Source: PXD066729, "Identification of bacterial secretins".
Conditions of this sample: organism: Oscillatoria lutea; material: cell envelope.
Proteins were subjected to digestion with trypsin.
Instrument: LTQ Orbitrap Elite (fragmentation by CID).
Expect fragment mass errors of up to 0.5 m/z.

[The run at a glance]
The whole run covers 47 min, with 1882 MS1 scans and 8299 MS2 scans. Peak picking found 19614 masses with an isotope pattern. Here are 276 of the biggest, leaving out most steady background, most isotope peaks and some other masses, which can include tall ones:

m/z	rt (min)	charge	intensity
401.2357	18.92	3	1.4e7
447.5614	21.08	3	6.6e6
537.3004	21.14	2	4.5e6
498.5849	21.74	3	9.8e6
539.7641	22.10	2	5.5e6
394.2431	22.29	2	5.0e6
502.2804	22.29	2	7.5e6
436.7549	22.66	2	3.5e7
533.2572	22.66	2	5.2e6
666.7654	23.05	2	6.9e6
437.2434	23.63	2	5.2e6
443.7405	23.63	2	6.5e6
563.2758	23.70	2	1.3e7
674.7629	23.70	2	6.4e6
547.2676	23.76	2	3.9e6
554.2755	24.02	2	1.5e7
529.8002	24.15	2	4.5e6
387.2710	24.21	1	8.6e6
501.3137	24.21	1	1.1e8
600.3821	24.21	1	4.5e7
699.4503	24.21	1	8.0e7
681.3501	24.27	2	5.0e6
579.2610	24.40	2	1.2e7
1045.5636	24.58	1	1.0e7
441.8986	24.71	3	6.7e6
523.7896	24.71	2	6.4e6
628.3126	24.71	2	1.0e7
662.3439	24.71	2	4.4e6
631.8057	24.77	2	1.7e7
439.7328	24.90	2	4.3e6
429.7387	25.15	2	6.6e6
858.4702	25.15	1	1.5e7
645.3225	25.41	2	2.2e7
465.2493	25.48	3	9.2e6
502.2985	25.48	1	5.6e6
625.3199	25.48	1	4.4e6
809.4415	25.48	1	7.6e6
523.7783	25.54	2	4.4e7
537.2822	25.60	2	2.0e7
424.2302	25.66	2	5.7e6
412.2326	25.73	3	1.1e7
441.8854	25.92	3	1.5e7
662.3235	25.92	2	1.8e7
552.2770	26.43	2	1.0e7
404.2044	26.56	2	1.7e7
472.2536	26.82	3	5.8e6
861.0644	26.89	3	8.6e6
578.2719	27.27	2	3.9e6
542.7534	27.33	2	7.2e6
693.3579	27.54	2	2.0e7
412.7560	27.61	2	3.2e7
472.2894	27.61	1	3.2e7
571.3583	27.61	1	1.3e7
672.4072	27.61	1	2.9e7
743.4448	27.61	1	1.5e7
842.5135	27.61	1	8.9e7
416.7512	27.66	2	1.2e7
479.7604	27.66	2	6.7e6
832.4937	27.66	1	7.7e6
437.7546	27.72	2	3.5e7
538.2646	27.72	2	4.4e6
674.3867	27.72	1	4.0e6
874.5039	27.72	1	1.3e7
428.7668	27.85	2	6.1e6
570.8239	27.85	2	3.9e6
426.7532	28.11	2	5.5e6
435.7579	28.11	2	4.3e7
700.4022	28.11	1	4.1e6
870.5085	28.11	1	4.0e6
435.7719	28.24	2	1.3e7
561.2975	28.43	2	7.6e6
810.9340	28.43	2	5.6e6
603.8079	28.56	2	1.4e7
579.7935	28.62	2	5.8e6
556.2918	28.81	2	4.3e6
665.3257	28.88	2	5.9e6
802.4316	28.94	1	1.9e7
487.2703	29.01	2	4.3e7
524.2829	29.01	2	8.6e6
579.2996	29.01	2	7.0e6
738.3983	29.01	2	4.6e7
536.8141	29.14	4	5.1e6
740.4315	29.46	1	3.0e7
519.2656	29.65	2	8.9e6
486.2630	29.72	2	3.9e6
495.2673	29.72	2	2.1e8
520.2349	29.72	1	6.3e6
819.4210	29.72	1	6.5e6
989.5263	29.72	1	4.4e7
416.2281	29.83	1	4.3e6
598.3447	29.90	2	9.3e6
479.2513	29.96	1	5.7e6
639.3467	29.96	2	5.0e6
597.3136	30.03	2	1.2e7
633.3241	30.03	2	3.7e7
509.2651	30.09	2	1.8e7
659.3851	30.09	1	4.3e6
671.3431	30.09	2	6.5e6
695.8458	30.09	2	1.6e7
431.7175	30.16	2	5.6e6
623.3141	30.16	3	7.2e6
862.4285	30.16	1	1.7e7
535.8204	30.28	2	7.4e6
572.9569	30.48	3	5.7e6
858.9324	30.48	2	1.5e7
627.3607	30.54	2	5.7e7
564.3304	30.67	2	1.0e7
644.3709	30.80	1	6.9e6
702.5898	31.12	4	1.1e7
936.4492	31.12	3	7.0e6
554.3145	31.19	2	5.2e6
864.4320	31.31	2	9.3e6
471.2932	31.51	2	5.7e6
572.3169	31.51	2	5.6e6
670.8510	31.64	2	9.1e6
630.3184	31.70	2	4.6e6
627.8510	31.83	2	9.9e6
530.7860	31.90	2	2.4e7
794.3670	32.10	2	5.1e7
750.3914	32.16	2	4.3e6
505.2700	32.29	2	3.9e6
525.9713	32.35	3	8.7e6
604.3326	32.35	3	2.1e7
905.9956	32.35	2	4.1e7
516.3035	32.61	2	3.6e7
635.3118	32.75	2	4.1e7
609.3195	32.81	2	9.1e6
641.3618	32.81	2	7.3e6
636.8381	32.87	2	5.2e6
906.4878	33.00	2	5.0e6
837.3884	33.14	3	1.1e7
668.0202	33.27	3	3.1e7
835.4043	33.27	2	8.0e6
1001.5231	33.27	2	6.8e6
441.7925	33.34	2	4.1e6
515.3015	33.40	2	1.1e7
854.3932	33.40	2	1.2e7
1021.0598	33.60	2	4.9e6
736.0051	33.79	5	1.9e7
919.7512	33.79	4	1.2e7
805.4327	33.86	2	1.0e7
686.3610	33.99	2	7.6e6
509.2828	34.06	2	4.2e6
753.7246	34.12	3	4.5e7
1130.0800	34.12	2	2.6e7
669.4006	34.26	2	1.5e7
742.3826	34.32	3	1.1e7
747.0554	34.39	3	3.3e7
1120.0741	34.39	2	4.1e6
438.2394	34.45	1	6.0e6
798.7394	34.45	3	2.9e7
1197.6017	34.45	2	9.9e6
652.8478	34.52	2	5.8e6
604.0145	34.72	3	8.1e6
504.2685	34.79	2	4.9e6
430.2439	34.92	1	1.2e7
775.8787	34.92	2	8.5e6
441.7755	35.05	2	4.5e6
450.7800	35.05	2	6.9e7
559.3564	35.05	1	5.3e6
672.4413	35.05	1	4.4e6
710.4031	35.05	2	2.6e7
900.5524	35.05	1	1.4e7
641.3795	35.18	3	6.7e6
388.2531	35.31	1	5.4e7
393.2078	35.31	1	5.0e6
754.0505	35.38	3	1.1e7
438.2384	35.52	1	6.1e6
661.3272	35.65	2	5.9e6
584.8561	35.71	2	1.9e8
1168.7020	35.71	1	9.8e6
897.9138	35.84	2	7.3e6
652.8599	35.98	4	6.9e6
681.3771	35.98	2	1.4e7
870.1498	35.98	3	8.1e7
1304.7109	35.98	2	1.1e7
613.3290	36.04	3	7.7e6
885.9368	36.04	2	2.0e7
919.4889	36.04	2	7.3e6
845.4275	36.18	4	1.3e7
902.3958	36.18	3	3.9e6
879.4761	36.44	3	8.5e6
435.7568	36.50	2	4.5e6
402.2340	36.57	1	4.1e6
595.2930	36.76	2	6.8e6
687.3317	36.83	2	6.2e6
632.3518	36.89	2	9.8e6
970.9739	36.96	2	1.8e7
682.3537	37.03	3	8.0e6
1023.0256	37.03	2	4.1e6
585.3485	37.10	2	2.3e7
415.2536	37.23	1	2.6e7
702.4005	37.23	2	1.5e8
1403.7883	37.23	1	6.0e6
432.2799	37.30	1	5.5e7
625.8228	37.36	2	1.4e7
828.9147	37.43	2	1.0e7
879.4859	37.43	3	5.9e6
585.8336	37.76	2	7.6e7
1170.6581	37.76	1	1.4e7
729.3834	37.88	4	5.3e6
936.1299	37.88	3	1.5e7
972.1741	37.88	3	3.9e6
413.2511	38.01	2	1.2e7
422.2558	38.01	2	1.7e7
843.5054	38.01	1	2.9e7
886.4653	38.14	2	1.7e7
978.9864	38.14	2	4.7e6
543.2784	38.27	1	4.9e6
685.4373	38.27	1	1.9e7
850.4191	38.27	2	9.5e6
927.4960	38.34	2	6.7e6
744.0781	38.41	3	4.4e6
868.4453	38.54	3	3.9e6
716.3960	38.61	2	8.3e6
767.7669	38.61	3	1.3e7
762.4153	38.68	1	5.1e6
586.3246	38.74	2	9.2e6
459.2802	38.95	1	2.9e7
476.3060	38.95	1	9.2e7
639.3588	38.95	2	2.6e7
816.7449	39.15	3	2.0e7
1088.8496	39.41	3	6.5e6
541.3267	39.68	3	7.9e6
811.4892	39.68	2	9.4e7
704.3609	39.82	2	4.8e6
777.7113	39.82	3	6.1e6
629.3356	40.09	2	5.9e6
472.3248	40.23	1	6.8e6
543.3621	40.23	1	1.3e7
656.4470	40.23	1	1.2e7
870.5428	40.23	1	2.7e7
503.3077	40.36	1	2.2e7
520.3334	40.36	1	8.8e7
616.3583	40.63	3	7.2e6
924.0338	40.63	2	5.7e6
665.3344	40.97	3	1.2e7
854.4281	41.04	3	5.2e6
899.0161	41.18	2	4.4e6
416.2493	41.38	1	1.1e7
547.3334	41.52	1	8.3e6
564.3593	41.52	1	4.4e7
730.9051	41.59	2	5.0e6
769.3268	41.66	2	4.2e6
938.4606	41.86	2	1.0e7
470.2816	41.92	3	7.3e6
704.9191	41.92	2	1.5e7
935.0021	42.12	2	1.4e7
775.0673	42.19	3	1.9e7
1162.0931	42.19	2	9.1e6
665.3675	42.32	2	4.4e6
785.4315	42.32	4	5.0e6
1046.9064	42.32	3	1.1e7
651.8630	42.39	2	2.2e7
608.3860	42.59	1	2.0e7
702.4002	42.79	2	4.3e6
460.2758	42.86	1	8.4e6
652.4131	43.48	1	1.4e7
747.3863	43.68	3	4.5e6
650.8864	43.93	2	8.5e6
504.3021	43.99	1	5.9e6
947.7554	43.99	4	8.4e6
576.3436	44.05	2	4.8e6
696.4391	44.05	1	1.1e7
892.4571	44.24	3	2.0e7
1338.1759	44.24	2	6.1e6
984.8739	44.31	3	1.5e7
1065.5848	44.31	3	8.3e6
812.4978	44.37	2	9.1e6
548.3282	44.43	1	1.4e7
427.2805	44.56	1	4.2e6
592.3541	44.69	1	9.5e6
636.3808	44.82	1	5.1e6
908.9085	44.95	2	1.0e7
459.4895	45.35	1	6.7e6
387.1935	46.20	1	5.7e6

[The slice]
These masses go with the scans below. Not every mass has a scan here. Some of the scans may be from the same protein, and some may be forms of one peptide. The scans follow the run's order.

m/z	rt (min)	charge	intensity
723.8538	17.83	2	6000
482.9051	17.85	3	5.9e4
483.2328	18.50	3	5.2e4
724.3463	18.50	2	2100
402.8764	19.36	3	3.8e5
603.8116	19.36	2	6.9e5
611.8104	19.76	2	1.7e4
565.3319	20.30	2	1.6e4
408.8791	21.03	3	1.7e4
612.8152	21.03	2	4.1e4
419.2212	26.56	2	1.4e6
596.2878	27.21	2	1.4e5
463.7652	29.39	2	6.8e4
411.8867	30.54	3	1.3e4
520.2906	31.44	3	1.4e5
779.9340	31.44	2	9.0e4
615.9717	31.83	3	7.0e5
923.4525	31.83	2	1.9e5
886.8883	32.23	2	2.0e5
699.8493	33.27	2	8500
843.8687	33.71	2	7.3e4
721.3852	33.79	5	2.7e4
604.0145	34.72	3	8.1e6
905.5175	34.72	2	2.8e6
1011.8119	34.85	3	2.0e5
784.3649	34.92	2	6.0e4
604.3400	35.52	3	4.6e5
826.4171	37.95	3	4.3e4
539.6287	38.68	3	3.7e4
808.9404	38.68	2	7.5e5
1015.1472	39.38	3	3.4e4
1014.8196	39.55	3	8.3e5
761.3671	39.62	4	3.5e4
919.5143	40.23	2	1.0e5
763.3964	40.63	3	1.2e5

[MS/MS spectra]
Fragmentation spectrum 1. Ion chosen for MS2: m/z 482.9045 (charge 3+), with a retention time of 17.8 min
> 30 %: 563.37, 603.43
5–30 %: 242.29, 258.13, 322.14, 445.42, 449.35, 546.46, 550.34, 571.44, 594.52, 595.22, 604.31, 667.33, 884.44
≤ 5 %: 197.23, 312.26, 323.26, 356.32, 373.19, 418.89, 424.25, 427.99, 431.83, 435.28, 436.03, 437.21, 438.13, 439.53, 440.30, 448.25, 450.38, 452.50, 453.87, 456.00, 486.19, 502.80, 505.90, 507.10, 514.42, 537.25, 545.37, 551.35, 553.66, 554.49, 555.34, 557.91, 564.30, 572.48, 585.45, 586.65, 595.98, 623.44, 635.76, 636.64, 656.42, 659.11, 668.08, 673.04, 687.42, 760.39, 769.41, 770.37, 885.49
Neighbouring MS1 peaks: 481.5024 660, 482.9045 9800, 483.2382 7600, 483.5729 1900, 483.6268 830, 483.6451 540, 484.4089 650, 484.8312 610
Annotation: 242.29 (b2), 322.14 (y2), 356.32 (b3), 437.21 (y3), 445.42 (y11(3+)), 449.35 (b8(2+)), 452.50 (y7(2+)), 502.80 (y8(2+)), 505.90 (b9(2+)), 546.46 (y9(2+)), 550.34 (y4), 563.37 (b10(2+)), 594.52 (y10-H2O(2+)), 603.43 (y10(2+)), 667.33 (y11(2+)), 687.42 (y5)
Match: LKNSTSEHIDM(ox)R 99%

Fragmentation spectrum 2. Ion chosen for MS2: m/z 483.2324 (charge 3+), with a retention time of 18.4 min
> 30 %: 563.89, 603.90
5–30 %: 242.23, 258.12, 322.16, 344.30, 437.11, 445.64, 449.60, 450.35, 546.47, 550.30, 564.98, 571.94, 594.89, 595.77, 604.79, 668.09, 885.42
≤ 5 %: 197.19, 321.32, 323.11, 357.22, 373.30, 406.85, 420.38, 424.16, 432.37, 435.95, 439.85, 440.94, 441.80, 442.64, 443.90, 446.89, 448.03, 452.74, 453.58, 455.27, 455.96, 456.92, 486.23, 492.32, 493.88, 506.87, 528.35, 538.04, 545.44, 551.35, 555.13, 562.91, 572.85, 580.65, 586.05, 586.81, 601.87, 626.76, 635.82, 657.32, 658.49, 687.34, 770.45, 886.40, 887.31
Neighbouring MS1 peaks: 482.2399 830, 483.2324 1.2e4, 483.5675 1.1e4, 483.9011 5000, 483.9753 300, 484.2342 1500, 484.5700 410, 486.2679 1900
Against scan 1, the neutral mass is about 0.98 Da heavier. Recurring here: scan 1's b2, y2, y3, y4, y5, y9(2+), y10(2+) and y11(3+).
Annotation: 242.23 (b2), 322.16 (y2), 357.22 (b3), 437.11 (y3), 445.64 (y11(3+)), 545.44 (b5), 546.47 (y9(2+)), 550.30 (y4), 551.35 (y4 M+1), 563.89 (b10(2+)), 594.89 (y10-H2O(2+)), 603.90 (y10(2+)), 668.09 (y11(2+)), 687.34 (y5), 885.42 (y7-H2O)
Match: LKN(deam)STSEHIDM(ox)R 98%

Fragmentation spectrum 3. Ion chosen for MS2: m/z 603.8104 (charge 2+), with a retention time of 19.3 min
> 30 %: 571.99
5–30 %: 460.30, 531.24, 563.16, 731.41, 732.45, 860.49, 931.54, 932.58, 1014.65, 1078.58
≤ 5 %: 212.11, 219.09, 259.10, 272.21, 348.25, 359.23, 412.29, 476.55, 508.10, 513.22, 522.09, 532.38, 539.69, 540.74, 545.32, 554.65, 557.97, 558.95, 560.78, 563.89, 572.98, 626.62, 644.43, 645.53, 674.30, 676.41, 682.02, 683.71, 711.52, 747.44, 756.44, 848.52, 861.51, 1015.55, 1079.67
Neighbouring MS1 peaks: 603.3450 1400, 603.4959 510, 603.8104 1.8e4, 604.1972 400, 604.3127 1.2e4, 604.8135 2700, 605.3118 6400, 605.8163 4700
Annotation: 359.23 (y3), 460.30 (y4), 531.24 (y5), 532.38 (y5 M+1), 539.69 (y10(2+)), 563.16 (b5), 644.43 (y6), 645.53 (y6 M+1), 676.41 (b6), 731.41 (y7), 732.45 (y7 M+1), 747.44 (b7), 860.49 (y8), 861.51 (y8 M+1), 931.54 (y9), 932.58 (y9 M+1), 1014.65 (b10-H2O), 1078.58 (y10), 1079.67 (y10 M+1)
Match: KM(ox)AESLATSPR 99%

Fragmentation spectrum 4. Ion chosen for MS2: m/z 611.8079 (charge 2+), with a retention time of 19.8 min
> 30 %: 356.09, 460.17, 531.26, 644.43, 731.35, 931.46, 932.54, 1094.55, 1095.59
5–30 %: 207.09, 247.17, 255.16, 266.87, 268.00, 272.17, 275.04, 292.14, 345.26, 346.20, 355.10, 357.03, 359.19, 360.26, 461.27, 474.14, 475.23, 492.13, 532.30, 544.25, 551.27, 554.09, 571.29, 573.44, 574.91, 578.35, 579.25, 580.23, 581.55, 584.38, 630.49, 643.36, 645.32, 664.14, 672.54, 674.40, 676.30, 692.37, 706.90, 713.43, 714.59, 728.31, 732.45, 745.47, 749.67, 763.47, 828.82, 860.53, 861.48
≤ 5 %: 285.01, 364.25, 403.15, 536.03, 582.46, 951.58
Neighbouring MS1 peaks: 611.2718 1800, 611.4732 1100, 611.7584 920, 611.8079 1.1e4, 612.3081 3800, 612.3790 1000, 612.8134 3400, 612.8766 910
Relative to scan 3, the neutral mass is about 16.00 Da heavier. Recurring here: that scan's y3, y4, y5, y6, y7, y8 and y9. Shifted by that mass: scan 3's b5 to 579.25, b6 to 692.37, b7 to 763.47, y10 to 1094.55.
Annotation: 255.16 (y2-NH3), 272.17 (y2), 275.04 (b2-NH3), 292.14 (b2), 345.26 (b3-H2O), 359.19 (y3), 360.26 (y3 M+1), 460.17 (y4), 461.27 (y4 M+1), 474.14 (b4-H2O), 492.13 (b4), 531.26 (y5), 532.30 (y5 M+1), 551.27 (a5), 579.25 (b5), 580.23 (b5 M+1), 644.43 (y6), 645.32 (y6 M+1), 674.40 (b6-H2O), 692.37 (b6), 713.43 (y7-H2O), 731.35 (y7), 732.45 (y7 M+1), 745.47 (b7-H2O), 763.47 (b7), 860.53 (y8), 861.48 (y8 M+1), 931.46 (y9), 932.54 (y9 M+1), 951.58 (b9), 1094.55 (y10), 1095.59 (y10 M+1)
Match: KM(diox)AESLATSPR 90%

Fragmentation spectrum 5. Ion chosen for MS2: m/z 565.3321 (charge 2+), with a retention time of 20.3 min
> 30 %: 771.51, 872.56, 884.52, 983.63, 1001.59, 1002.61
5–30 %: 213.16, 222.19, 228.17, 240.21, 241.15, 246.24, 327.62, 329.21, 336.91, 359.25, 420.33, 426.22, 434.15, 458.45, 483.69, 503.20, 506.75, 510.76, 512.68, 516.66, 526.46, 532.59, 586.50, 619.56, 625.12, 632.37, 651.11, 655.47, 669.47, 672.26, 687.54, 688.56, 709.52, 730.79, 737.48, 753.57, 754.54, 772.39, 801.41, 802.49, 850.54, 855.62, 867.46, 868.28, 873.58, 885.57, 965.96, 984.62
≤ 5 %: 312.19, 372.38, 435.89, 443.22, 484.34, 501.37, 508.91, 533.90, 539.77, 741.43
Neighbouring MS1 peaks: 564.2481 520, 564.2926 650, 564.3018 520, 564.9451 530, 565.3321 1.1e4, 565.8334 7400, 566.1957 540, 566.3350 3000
Annotation: 228.17 (y2-H2O), 240.21 (b2-H2O), 246.24 (y2), 312.19 (b3-NH3), 329.21 (b3), 336.91 (b6(2+)), 359.25 (y3), 426.22 (b4-NH3), 443.22 (b4), 458.45 (y4), 501.37 (y9(2+)), 586.50 (y5), 655.47 (b6-NH3), 669.47 (y6-H2O), 672.26 (b6), 687.54 (y6), 688.56 (y6 M+1), 753.57 (b7-H2O), 754.54 (b7-NH3), 771.51 (b7), 772.39 (b7 M+1), 801.41 (y7), 802.49 (y7 M+1), 855.62 (y8-NH3), 867.46 (b8-NH3), 868.28 (b8-NH3 M+1), 872.56 (y8), 873.58 (y8 M+1), 884.52 (b8), 885.57 (b8 M+1), 983.63 (b9), 984.62 (b9 M+1), 1001.59 (y9), 1002.61 (y9 M+1)
Match: KEANTQVLVK 99%

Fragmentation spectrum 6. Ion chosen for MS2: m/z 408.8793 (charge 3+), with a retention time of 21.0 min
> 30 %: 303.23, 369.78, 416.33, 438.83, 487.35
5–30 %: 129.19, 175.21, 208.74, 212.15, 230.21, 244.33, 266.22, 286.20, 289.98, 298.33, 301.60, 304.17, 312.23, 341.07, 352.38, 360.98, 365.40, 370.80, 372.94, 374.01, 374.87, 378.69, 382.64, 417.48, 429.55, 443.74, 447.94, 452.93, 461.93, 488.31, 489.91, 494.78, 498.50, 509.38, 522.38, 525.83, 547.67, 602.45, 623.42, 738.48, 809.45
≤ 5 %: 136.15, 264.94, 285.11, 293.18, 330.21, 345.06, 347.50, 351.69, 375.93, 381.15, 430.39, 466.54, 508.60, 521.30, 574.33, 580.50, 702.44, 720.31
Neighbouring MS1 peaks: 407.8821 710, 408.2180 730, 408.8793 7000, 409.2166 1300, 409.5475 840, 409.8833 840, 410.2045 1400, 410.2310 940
Annotation: 136.15 (imm. Y), 175.21 (y1), 208.74 (y4(2+)), 286.20 (y3-NH3), 303.23 (y3), 416.33 (y4), 417.48 (y4 M+1), 452.93 (b8-H2O(2+)), 461.93 (b8(2+)), 525.83 (b10(2+)), 809.45 (b7)
Match: Q(deam)EGKTYTLGAR 85%

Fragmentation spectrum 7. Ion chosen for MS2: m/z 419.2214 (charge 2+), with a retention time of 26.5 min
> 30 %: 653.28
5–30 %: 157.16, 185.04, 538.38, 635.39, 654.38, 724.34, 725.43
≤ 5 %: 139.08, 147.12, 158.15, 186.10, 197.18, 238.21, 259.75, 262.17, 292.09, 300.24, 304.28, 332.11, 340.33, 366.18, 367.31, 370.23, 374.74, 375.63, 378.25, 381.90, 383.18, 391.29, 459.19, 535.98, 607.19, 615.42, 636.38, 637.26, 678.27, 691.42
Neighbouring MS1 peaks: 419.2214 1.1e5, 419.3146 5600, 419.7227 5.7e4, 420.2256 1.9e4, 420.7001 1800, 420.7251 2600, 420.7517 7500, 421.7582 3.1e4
Annotation: 157.16 (a2), 185.04 (b2), 262.17 (y2), 635.39 (y5-H2O), 653.28 (y5), 654.38 (y5 M+1), 724.34 (y6), 725.43 (y6 M+1)
Match: LAYDIDK 80%

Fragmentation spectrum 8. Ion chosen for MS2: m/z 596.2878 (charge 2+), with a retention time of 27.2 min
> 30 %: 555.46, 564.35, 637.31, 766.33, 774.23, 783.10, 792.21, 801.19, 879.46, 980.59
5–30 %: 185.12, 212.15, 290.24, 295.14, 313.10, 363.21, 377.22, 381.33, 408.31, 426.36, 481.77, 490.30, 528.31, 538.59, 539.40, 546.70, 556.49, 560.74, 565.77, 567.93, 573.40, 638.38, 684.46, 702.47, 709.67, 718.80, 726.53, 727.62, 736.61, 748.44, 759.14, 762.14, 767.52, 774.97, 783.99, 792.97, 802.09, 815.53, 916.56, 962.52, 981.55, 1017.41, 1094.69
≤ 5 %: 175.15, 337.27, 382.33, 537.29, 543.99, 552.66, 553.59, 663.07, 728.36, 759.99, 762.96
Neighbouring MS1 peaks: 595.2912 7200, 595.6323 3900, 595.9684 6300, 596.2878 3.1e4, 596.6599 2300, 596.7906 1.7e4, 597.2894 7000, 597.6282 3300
Annotation: 175.15 (y1), 212.15 (b2), 290.24 (y2), 295.14 (b3-H2O), 313.10 (b3), 377.22 (y3), 408.31 (b4-H2O), 426.36 (b4), 481.77 (y8-H2O(2+)), 490.30 (y4), 537.29 (b5-H2O), 555.46 (b5), 556.49 (b5 M+1), 637.31 (y5), 638.38 (y5 M+1), 684.46 (b6-H2O), 702.47 (b6), 748.44 (y6-H2O), 766.33 (y6), 767.52 (y6 M+1), 815.53 (b7), 879.46 (y7), 962.52 (y8-H2O), 980.59 (y8), 981.55 (y8 M+1), 1017.41 (b9), 1094.69 (y9)
Match: PNTIEM(ox)LSDR 99%

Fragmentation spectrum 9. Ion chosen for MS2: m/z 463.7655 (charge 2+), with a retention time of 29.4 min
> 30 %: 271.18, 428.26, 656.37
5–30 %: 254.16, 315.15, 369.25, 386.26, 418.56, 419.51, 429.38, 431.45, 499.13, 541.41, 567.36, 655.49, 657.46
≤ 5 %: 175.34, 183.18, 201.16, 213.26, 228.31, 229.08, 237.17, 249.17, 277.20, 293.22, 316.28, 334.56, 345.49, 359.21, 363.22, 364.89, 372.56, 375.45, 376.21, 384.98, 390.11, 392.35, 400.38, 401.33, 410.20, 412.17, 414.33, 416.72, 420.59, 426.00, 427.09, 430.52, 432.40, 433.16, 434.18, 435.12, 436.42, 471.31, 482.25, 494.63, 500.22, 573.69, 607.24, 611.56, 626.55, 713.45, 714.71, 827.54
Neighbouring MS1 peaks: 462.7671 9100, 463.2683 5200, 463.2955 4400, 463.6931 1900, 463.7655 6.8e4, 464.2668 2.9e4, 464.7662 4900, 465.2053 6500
Annotation: no ion series assigned
Match: no reliable match

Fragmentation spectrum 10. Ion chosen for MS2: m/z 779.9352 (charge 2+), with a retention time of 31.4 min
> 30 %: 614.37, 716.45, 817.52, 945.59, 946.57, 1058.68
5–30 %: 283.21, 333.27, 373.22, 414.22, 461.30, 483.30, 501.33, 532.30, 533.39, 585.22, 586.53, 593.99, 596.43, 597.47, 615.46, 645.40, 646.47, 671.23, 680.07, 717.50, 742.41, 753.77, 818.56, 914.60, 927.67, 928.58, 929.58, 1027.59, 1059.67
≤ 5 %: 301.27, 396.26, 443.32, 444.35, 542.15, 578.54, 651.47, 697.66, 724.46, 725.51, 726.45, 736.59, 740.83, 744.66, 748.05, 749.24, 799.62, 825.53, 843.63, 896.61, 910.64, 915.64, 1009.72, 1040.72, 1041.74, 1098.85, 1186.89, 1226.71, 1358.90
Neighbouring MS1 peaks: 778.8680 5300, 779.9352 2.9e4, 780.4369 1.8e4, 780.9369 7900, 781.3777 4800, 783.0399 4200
Annotation: 333.27 (y3), 373.22 (b4), 443.32 (y4-H2O), 444.35 (y4-NH3), 461.30 (y4), 483.30 (b5-H2O), 501.33 (b5), 532.30 (y5), 533.39 (y5 M+1), 586.53 (a6), 593.99 (y11(2+)), 596.43 (b6-H2O), 614.37 (b6), 615.46 (b6 M+1), 645.40 (y6), 646.47 (y6 M+1), 651.47 (y12(2+)), 680.07 (y13(2+)), 716.45 (y7), 717.50 (y7 M+1), 724.46 (b7-H2O), 736.59 (y14(2+)), 742.41 (b7), 817.52 (y8), 818.56 (y8 M+1), 825.53 (b8-H2O), 843.63 (b8), 896.61 (b9-H2O), 914.60 (b9), 915.64 (b9 M+1), 928.58 (y9-NH3), 929.58 (y9-NH3 M+1), 945.59 (y9), 946.57 (y9 M+1), 1009.72 (b10-H2O), 1027.59 (b10), 1040.72 (y10-H2O), 1058.68 (y10), 1059.67 (y10 M+1), 1226.71 (b12), 1358.90 (y13)
Match: SLGDKIQTALAQTGR 99%

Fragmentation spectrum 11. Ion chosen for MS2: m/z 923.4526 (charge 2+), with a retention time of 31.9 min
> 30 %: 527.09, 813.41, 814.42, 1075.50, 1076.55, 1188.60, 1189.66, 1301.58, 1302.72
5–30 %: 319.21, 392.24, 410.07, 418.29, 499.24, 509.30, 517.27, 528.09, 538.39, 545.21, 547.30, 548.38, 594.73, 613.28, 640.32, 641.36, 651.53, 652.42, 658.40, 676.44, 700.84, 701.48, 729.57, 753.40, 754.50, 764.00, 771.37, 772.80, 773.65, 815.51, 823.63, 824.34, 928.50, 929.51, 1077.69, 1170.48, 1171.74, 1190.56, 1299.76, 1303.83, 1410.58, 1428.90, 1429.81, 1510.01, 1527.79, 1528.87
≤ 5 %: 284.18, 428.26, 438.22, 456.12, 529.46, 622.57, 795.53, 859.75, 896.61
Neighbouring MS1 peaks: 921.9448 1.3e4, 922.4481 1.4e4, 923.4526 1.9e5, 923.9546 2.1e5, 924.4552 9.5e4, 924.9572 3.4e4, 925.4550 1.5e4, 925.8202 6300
Annotation: 284.18 (b3-H2O), 319.21 (y3), 418.29 (y4), 428.26 (b5-H2O), 517.27 (a6), 527.09 (b6-H2O), 528.09 (b6-H2O M+1), 538.39 (y9(2+)), 545.21 (b6), 547.30 (y5), 548.38 (y5 M+1), 594.73 (y10(2+)), 640.32 (b7-H2O), 641.36 (b7-H2O M+1), 651.53 (y11(2+)), 658.40 (b7), 676.44 (y6), 700.84 (y12(2+)), 729.57 (y13(2+)), 753.40 (b8-H2O), 754.50 (b8-H2O M+1), 764.00 (y14-H2O(2+)), 771.37 (b8), 772.80 (y14(2+)), 795.53 (y7-H2O), 813.41 (y7), 814.42 (y7 M+1), 823.63 (y15(2+)), 928.50 (y8), 929.51 (y8 M+1), 1075.50 (y9), 1076.55 (y9 M+1), 1170.48 (b11 or y10-H2O), 1188.60 (y10), 1189.66 (y10 M+1), 1299.76 (b12), 1301.58 (y11), 1302.72 (y11 M+1), 1410.58 (b13-H2O), 1428.90 (b13), 1429.81 (b13 M+1)
Match: EATSGVILFDHEEVGSR 99%

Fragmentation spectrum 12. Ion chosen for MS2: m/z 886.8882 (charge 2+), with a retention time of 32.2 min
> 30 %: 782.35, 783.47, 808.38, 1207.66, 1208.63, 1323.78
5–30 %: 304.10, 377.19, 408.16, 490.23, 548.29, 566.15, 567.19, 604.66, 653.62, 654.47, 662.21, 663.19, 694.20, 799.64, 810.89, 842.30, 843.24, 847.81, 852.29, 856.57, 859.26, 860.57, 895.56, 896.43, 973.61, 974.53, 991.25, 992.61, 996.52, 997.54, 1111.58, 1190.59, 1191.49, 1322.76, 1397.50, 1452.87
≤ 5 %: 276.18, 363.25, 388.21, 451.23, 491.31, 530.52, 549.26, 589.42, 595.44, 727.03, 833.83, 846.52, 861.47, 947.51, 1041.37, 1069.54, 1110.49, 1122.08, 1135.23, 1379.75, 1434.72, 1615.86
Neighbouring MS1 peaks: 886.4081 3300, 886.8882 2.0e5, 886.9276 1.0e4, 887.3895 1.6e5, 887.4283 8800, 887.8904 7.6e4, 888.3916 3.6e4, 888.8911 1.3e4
Annotation: 304.10 (b3-H2O), 377.19 (y3), 451.23 (b4), 490.23 (y4), 548.29 (b5-H2O), 566.15 (b5), 604.66 (y10(2+)), 782.35 (y6), 860.57 (b8-H2O), 895.56 (y7), 896.43 (y7 M+1), 973.61 (b9-H2O), 991.25 (b9), 996.52 (y8), 1110.49 (y9), 1190.59 (y10-NH3), 1191.49 (y10-NH3 M+1), 1207.66 (y10), 1322.76 (y11), 1379.75 (b12-NH3), 1434.72 (y12-NH3)
Match: GTYEDPNTIEM(diox)LSDR 90%

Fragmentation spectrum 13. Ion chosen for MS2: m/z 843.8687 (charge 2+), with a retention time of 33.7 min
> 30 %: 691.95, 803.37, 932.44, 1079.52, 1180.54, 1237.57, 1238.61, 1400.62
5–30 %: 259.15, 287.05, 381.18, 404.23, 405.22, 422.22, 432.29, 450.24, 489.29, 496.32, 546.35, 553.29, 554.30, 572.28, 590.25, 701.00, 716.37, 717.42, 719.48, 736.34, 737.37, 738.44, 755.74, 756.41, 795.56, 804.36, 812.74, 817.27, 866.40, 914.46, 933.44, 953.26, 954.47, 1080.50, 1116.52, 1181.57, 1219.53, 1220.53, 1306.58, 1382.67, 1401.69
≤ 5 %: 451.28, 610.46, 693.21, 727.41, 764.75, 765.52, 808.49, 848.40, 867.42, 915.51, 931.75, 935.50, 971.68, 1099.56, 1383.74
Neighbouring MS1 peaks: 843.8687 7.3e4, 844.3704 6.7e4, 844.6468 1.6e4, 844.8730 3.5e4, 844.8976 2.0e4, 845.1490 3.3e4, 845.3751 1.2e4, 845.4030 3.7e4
Annotation: 259.15 (a4), 287.05 (b4), 381.18 (y3), 422.22 (a5), 432.29 (b5-H2O), 450.24 (b5), 451.28 (b5 M+1), 489.29 (b6-H2O), 496.32 (y4), 553.29 (y5), 554.30 (y5 M+1), 590.25 (b7-H2O), 691.95 (y12-H2O(2+)), 701.00 (y12(2+)), 716.37 (y6), 717.42 (y6 M+1), 736.34 (y13(2+)), 737.37 (b8-H2O), 738.44 (b8-H2O M+1), 803.37 (y7), 804.36 (y7 M+1), 866.40 (b9-H2O), 914.46 (y8-H2O), 915.51 (y8-H2O M+1), 932.44 (y8), 933.44 (y8 M+1), 1079.52 (y9), 1080.50 (y9 M+1), 1116.52 (b11-H2O), 1180.54 (y10), 1181.57 (y10 M+1), 1219.53 (y11-H2O), 1237.57 (y11), 1238.61 (y11 M+1), 1306.58 (b13), 1382.67 (y12-H2O), 1383.74 (y12-H2O M+1), 1400.62 (y12), 1401.69 (y12 M+1)
Match: GTGAYGTFESYGDFSK 99%

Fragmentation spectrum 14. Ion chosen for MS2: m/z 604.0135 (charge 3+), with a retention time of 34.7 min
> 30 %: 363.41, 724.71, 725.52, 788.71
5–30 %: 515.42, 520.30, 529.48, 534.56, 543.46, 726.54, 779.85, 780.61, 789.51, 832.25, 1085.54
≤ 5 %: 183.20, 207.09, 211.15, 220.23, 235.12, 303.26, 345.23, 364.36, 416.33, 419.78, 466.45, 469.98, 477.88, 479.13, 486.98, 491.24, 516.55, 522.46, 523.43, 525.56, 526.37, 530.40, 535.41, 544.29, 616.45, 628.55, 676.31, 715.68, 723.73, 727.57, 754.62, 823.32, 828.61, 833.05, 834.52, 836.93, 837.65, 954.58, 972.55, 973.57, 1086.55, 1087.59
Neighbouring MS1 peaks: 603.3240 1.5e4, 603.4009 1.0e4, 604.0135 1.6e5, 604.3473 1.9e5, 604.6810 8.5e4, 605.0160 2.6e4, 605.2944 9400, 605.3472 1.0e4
Annotation: 207.09 (a2), 235.12 (b2), 345.23 (b3-H2O), 363.41 (y7(2+) or b3), 486.98 (b9(2+)), 515.42 (y5), 516.55 (y5 M+1), 520.30 (y15-H2O(3+)), 534.56 (b10-H2O(2+)), 543.46 (b10(2+)), 628.55 (y6), 715.68 (y14-H2O(2+)), 724.71 (y14(2+)), 725.52 (y7), 726.54 (y7 M+1), 788.71 (y15(2+)), 832.25 (y16(2+)), 972.55 (b9), 973.57 (b9 M+1), 1085.54 (b10), 1086.55 (b10 M+1)
Match: FSQPRPDGSLPIVLVGK 99%

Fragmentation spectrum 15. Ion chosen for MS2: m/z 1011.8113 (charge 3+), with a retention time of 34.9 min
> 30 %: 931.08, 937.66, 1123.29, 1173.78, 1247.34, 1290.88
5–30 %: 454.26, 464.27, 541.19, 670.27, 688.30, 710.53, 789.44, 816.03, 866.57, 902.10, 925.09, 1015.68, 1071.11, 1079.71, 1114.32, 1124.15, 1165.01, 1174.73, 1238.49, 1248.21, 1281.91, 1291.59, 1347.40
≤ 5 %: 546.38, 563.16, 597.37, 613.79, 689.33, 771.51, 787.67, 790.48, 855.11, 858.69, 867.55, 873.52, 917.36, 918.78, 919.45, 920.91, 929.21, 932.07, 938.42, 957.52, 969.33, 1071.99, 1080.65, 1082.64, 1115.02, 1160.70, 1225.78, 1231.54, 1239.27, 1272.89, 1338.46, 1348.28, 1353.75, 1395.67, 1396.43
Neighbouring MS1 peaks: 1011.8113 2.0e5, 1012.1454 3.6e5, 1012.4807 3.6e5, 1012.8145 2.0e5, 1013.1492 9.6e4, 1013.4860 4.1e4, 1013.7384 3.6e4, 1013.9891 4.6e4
Annotation: 454.26 (b5), 464.27 (y4), 541.19 (b6), 563.16 (y5), 670.27 (b7-H2O), 688.30 (b7), 689.33 (b7 M+1), 710.53 (y6), 789.44 (b8), 790.48 (b8 M+1), 816.03 (y14(2+)), 866.57 (y15(2+)), 873.52 (y7), 902.10 (y16(2+)), 931.08 (y26(3+)), 937.66 (y17(2+)), 1015.68 (y19(2+)), 1079.71 (y20(2+)), 1123.29 (y21(2+)), 1160.70 (b12), 1165.01 (y22-NH3(2+) or y22-H2O(2+)), 1173.78 (y22(2+)), 1225.78 (y10), 1231.54 (b13), 1247.34 (y23(2+)), 1281.91 (y24-H2O(2+) or y24-NH3(2+)), 1290.88 (y24(2+)), 1347.40 (y25(2+)), 1353.75 (y11), 1395.67 (y26(2+))
Match: AGDPLSFTSQGVAATGGYQSQHYFVSETK 99%

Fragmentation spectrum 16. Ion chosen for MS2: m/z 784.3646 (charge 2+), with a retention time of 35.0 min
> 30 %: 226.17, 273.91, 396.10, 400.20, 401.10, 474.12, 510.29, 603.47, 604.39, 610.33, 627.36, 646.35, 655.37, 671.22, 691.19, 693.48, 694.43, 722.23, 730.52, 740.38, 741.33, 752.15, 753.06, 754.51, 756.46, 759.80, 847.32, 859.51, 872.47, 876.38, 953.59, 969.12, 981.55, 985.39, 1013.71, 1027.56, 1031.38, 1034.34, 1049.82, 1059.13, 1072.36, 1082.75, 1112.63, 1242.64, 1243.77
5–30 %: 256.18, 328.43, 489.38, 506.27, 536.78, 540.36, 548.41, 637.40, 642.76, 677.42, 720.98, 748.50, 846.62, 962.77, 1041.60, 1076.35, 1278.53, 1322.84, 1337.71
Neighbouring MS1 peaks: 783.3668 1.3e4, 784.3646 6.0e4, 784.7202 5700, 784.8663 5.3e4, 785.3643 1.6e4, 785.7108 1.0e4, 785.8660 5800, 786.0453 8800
Annotation: no ion series assigned
Match: no peptide assigned

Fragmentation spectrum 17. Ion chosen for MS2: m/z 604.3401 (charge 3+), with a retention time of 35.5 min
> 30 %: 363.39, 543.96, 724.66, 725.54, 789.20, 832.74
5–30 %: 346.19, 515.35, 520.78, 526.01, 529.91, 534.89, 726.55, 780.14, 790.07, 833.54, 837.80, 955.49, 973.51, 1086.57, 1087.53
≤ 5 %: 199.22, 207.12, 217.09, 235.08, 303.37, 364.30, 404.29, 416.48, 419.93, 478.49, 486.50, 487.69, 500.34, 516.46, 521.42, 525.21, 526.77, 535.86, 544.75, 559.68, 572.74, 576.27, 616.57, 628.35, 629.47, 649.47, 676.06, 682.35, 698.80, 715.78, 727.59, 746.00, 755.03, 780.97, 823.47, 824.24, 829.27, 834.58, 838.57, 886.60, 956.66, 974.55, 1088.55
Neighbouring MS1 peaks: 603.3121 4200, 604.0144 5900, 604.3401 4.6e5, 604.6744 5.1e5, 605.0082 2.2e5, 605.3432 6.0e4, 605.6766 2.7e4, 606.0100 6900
Compared with scan 14, the neutral mass is about 0.98 Da heavier. The peaks in common include that scan's b2, b10(2+), y5, y6, y7, y14(2+), y15(2+) and y16(2+).
Annotation: 207.12 (a2), 217.09 (b2-H2O), 235.08 (b2), 346.19 (b3-H2O), 363.39 (y7(2+)), 515.35 (y5), 516.46 (y5 M+1), 534.89 (b10-H2O(2+)), 543.96 (b10(2+)), 628.35 (y6), 629.47 (y6 M+1), 676.06 (y13(2+)), 724.66 (y14(2+)), 725.54 (y7), 726.55 (y7 M+1), 755.03 (b14(2+)), 789.20 (y15(2+)), 829.27 (b7), 832.74 (y16(2+)), 955.49 (b9-H2O), 956.66 (b9-H2O M+1), 973.51 (b9), 974.55 (b9 M+1), 1086.57 (b10), 1087.53 (b10 M+1)
Match: FSQ(deam)PRPDGSLPIVLVGK 99%

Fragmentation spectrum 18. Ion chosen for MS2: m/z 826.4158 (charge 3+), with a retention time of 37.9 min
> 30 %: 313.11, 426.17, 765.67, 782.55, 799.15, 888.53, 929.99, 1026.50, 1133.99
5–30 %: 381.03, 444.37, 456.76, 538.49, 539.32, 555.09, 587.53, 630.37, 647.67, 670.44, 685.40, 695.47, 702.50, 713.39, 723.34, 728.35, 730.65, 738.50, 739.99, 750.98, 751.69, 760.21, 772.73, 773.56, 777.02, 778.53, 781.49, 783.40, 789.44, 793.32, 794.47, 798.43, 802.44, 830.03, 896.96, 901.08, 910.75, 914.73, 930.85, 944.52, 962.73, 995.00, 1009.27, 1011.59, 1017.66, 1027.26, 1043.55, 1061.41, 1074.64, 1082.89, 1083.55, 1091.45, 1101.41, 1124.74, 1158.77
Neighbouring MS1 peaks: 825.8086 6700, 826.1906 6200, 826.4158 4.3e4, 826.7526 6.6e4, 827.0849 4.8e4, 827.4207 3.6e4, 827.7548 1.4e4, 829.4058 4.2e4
Annotation: 313.11 (b3), 426.17 (b4), 444.37 (y4), 555.09 (b5 or y14(3+)), 587.53 (b10(2+)), 685.40 (y6), 782.55 (b13(2+)), 888.53 (y15(2+)), 896.96 (b15(2+)), 1026.50 (y17(2+)), 1043.55 (y9), 1082.89 (y18(2+)), 1133.99 (y19(2+))
Match: PNTIEM(ox)LSDRFNENDLQLIAK 99%

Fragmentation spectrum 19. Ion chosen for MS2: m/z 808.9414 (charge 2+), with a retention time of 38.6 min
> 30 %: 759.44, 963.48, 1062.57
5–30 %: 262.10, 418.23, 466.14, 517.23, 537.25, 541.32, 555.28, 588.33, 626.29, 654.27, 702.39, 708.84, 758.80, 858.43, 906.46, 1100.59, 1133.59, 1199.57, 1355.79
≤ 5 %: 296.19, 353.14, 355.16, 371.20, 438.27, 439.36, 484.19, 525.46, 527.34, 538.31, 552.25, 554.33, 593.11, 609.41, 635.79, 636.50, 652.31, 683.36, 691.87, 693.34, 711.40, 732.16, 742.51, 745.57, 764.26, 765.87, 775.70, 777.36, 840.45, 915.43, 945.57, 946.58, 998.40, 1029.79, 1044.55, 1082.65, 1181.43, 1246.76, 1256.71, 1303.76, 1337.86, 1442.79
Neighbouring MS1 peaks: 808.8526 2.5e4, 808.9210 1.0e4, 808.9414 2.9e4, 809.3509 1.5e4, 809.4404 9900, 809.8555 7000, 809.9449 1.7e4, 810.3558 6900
Annotation: 262.10 (y2), 296.19 (b3-H2O), 353.14 (b4-H2O), 371.20 (b4), 418.23 (y4), 466.14 (b5-H2O), 484.19 (b5), 517.23 (y5), 527.34 (a6), 537.25 (b6-H2O), 555.28 (b6), 588.33 (y6), 626.29 (a7), 636.50 (b7-H2O), 652.31 (y14(2+)), 654.27 (b7), 683.36 (a8), 693.34 (b8-H2O), 702.39 (y7), 708.84 (y15(2+)), 711.40 (b8), 759.44 (y8), 840.45 (b9-H2O), 858.43 (b9), 906.46 (y9), 915.43 (b10), 945.57 (y10-H2O), 963.48 (y10), 1044.55 (y11-H2O), 1062.57 (y11), 1082.65 (b12-H2O), 1100.59 (b12), 1133.59 (y12), 1199.57 (b13), 1246.76 (y13), 1256.71 (b14), 1303.76 (y14), 1355.79 (b15), 1442.79 (b16)
Match: EALGLAVGFGNAVGVSR 99%

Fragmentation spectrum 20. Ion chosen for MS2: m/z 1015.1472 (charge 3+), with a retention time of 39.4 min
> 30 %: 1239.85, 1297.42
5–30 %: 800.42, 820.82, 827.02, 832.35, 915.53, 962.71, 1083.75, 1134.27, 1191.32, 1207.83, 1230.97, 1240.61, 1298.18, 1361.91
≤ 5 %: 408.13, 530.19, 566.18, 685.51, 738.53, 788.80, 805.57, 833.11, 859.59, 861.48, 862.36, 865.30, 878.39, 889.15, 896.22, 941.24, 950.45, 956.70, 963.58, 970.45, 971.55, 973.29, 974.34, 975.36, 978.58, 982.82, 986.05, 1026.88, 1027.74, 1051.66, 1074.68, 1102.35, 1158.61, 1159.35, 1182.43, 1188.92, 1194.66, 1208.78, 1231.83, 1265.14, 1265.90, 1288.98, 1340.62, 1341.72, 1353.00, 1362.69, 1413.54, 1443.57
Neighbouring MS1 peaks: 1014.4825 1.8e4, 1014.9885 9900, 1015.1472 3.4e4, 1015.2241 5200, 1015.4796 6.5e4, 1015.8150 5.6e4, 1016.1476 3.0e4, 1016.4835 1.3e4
Annotation: 566.18 (b5), 685.51 (y6), 800.42 (y7), 827.02 (y21(3+)), 832.35 (y14(2+)), 878.39 (b8), 889.15 (y15(2+)), 915.53 (y8), 962.71 (y16(2+) or y24(3+)), 1083.75 (y18(2+)), 1134.27 (y19(2+)), 1158.61 (y10), 1191.32 (y20(2+)), 1230.97 (y21-H2O(2+) or y21-NH3(2+)), 1239.85 (y21(2+)), 1297.42 (y22(2+)), 1361.91 (y23(2+))
Match: GTYEDPNTIEM(ox)LSDRFNEN(deam)DLQLIAK 90%; alternatively GTYEDPNTIEM(ox)LSDRFN(deam)ENDLQLIAK 5%
Too few site-determining ions to place the modification firmly.

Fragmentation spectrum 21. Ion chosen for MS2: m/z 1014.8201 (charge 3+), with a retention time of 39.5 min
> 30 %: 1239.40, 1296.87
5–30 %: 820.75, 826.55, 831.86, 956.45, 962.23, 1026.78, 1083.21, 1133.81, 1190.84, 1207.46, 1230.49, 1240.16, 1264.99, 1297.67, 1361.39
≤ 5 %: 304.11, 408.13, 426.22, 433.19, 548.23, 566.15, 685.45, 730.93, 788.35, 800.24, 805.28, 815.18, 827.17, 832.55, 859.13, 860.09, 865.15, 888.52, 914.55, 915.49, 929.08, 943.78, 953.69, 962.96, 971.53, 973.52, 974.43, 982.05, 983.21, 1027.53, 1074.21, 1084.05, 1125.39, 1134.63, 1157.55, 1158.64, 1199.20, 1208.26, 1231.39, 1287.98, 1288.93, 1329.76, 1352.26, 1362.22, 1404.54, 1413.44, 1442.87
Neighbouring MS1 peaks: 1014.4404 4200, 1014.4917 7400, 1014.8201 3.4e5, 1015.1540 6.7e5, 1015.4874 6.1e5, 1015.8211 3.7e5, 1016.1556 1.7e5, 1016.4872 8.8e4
Relative to scan 20, this peptide measures about 0.98 Da lighter. Shared peaks include that scan's b5, y6, y14(2+), y19(2+), y20(2+), y21(2+) and y21(3+).
Annotation: 548.23 (b5-H2O), 566.15 (b5), 685.45 (y6), 730.93 (y12(2+)), 826.55 (y21(3+)), 831.86 (y14(2+)), 888.52 (y15(2+)), 962.23 (y16(2+) or y24(3+)), 973.52 (b9-H2O), 974.43 (b9-H2O M+1), 1074.21 (y18-H2O(2+)), 1083.21 (y18(2+)), 1133.81 (y19(2+)), 1190.84 (y20(2+)), 1230.49 (y21-H2O(2+) or y21-NH3(2+)), 1239.40 (y21(2+)), 1296.87 (y22(2+)), 1352.26 (y23-H2O(2+)), 1361.39 (y23(2+))
Match: GTYEDPNTIEM(ox)LSDRFNENDLQLIAK 99%

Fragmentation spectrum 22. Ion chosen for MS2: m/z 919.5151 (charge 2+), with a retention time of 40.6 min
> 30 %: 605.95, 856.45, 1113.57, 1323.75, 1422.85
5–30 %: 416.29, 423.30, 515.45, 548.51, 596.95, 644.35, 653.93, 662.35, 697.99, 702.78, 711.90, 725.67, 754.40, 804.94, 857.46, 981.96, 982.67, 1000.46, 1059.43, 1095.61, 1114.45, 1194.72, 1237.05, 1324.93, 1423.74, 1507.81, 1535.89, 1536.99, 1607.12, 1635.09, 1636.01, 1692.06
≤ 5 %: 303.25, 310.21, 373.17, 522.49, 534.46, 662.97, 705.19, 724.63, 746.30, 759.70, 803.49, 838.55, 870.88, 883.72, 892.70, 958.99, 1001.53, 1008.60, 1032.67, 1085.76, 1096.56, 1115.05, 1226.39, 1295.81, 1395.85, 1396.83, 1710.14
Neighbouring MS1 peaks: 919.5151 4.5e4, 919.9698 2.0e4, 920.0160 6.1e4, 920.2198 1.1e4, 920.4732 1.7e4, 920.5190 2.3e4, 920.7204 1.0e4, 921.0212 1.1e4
Compared with scan 14, this peptide measures about 28.00 Da heavier. The peaks in common include scan 14's y5, y7 and y14(2+). Shifted by that mass: that scan's b9 to 1000.46, b10 to 1113.57.
Annotation: 303.25 (y3), 373.17 (b3-H2O), 416.29 (y4), 515.45 (y5), 548.51 (b10-H2O(2+)), 596.95 (b11-H2O(2+)), 605.95 (b11(2+)), 644.35 (b5), 662.35 (b12(2+)), 711.90 (b13(2+)), 724.63 (y14(2+)), 725.67 (y7), 856.45 (b7), 857.46 (b7 M+1), 982.67 (y10), 1000.46 (b9), 1001.53 (b9 M+1), 1095.61 (b10-H2O), 1113.57 (b10), 1114.45 (b10 M+1), 1194.72 (y12), 1295.81 (a12), 1323.75 (b12), 1324.93 (b12 M+1), 1422.85 (b13), 1423.74 (b13 M+1), 1507.81 (a14), 1535.89 (b14), 1536.99 (b14 M+1), 1635.09 (b15), 1636.01 (b15 M+1), 1692.06 (b16)
Match: (fo)-FSQPRPDGSLPIVLVGK 85%

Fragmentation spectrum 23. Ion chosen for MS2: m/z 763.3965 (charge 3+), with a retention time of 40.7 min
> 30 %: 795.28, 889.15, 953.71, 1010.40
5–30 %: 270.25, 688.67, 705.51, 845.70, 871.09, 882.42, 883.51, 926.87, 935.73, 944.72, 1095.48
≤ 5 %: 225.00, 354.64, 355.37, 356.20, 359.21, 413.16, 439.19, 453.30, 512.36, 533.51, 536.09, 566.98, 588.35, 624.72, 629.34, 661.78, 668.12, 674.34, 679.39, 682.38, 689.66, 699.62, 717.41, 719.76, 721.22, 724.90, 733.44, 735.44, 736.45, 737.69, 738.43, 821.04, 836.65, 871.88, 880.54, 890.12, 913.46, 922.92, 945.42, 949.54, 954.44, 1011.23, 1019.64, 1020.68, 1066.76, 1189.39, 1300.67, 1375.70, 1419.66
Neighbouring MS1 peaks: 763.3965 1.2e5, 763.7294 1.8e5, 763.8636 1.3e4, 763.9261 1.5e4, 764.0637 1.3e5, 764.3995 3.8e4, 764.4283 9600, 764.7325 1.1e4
Annotation: 512.36 (b5), 566.98 (y9(2+)), 588.35 (y5), 679.39 (y12-H2O(2+)), 688.67 (y12(2+)), 735.44 (y6), 795.28 (y15(2+)), 845.70 (y16(2+)), 882.42 (y7), 889.15 (y17(2+)), 913.46 (b10), 944.72 (y18-H2O(2+)), 953.71 (y18(2+)), 1010.40 (y19(2+)), 1019.64 (y8), 1066.76 (y20(2+)), 1095.48 (y21(2+)), 1375.70 (y12)
Match: VGLIESTGGVGADLHFFNDALR 99%

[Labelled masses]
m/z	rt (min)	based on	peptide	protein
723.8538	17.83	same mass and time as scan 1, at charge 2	LKNSTSEHIDM(ox)R	Penicillin-binding protein activator LpoB (Q1D0K1)
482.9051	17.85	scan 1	LKNSTSEHIDM(ox)R	Penicillin-binding protein activator LpoB (Q1D0K1)
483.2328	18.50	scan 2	LKN(deam)STSEHIDM(ox)R	Penicillin-binding protein activator LpoB (Q1D0K1)
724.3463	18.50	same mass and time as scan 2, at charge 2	LKN(deam)STSEHIDM(ox)R	Penicillin-binding protein activator LpoB (Q1D0K1)
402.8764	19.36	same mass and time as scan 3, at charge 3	KM(ox)AESLATSPR	Penicillin-binding protein activator LpoB (Q1D0K1)
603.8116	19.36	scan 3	KM(ox)AESLATSPR	Penicillin-binding protein activator LpoB (Q1D0K1)
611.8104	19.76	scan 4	KM(diox)AESLATSPR	Penicillin-binding protein activator LpoB (Q1D0K1)
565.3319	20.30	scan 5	KEANTQVLVK	pilQ
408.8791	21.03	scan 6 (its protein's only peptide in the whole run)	Q(deam)EGKTYTLGAR	TonB family protein (Q1DE39) (rests on one peptide)
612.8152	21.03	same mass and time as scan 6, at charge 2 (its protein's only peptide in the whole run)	Q(deam)EGKTYTLGAR	TonB family protein (Q1DE39) (rests on one peptide)
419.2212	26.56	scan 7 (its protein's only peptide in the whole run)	LAYDIDK (uncertain)	rpsF, if the peptide is right (rests on one peptide)
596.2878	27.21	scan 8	PNTIEM(ox)LSDR	Penicillin-binding protein activator LpoB (Q1D0K1)
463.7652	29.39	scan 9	unassigned	-
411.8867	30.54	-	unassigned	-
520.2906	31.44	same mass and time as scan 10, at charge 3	SLGDKIQTALAQTGR	Penicillin-binding protein activator LpoB (Q1D0K1)
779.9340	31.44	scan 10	SLGDKIQTALAQTGR	Penicillin-binding protein activator LpoB (Q1D0K1)
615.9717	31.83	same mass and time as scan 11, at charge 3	EATSGVILFDHEEVGSR	M18 family aminopeptidase (Q1D9S1)
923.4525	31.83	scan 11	EATSGVILFDHEEVGSR	M18 family aminopeptidase (Q1D9S1)
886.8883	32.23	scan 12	GTYEDPNTIEM(diox)LSDR	Penicillin-binding protein activator LpoB (Q1D0K1)
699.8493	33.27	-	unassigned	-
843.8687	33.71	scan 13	GTGAYGTFESYGDFSK	katB
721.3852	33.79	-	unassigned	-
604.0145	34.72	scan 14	FSQPRPDGSLPIVLVGK	Penicillin-binding protein activator LpoB (Q1D0K1)
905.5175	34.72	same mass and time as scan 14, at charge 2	FSQPRPDGSLPIVLVGK	Penicillin-binding protein activator LpoB (Q1D0K1)
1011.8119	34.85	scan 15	AGDPLSFTSQGVAATGGYQSQHYFVSETK	Lipoprotein (Q1DBN2)
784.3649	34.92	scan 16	unassigned	-
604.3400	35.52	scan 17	FSQ(deam)PRPDGSLPIVLVGK	Penicillin-binding protein activator LpoB (Q1D0K1)
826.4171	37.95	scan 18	PNTIEM(ox)LSDRFNENDLQLIAK	Penicillin-binding protein activator LpoB (Q1D0K1)
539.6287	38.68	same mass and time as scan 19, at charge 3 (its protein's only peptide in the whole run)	EALGLAVGFGNAVGVSR	Efflux transporter, HAE1 family, outer membrane efflux protein (Q1D2D8) (rests on one peptide)
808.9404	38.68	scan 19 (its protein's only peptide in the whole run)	EALGLAVGFGNAVGVSR	Efflux transporter, HAE1 family, outer membrane efflux protein (Q1D2D8) (rests on one peptide)
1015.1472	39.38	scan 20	GTYEDPNTIEM(ox)LSDRFNEN(deam)DLQLIAK (site uncertain)	Penicillin-binding protein activator LpoB (Q1D0K1)
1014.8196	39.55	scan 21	GTYEDPNTIEM(ox)LSDRFNENDLQLIAK	Penicillin-binding protein activator LpoB (Q1D0K1)
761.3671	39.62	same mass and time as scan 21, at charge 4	GTYEDPNTIEM(ox)LSDRFNENDLQLIAK	Penicillin-binding protein activator LpoB (Q1D0K1)
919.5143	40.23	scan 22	(fo)-FSQPRPDGSLPIVLVGK	Penicillin-binding protein activator LpoB (Q1D0K1)
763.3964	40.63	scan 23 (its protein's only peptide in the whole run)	VGLIESTGGVGADLHFFNDALR	Mce family protein (Q1D618) (rests on one peptide)

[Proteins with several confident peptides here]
- Scans 1, 2, 3, 4, 8, 10, 12, 14, 17, 18, 20, 21 and 22: 8 peptides of Penicillin-binding protein activator LpoB (MXAN_5684, Q1D0K1, Myxococcus xanthus). These scans cover residues 28-108 of its 202 residues.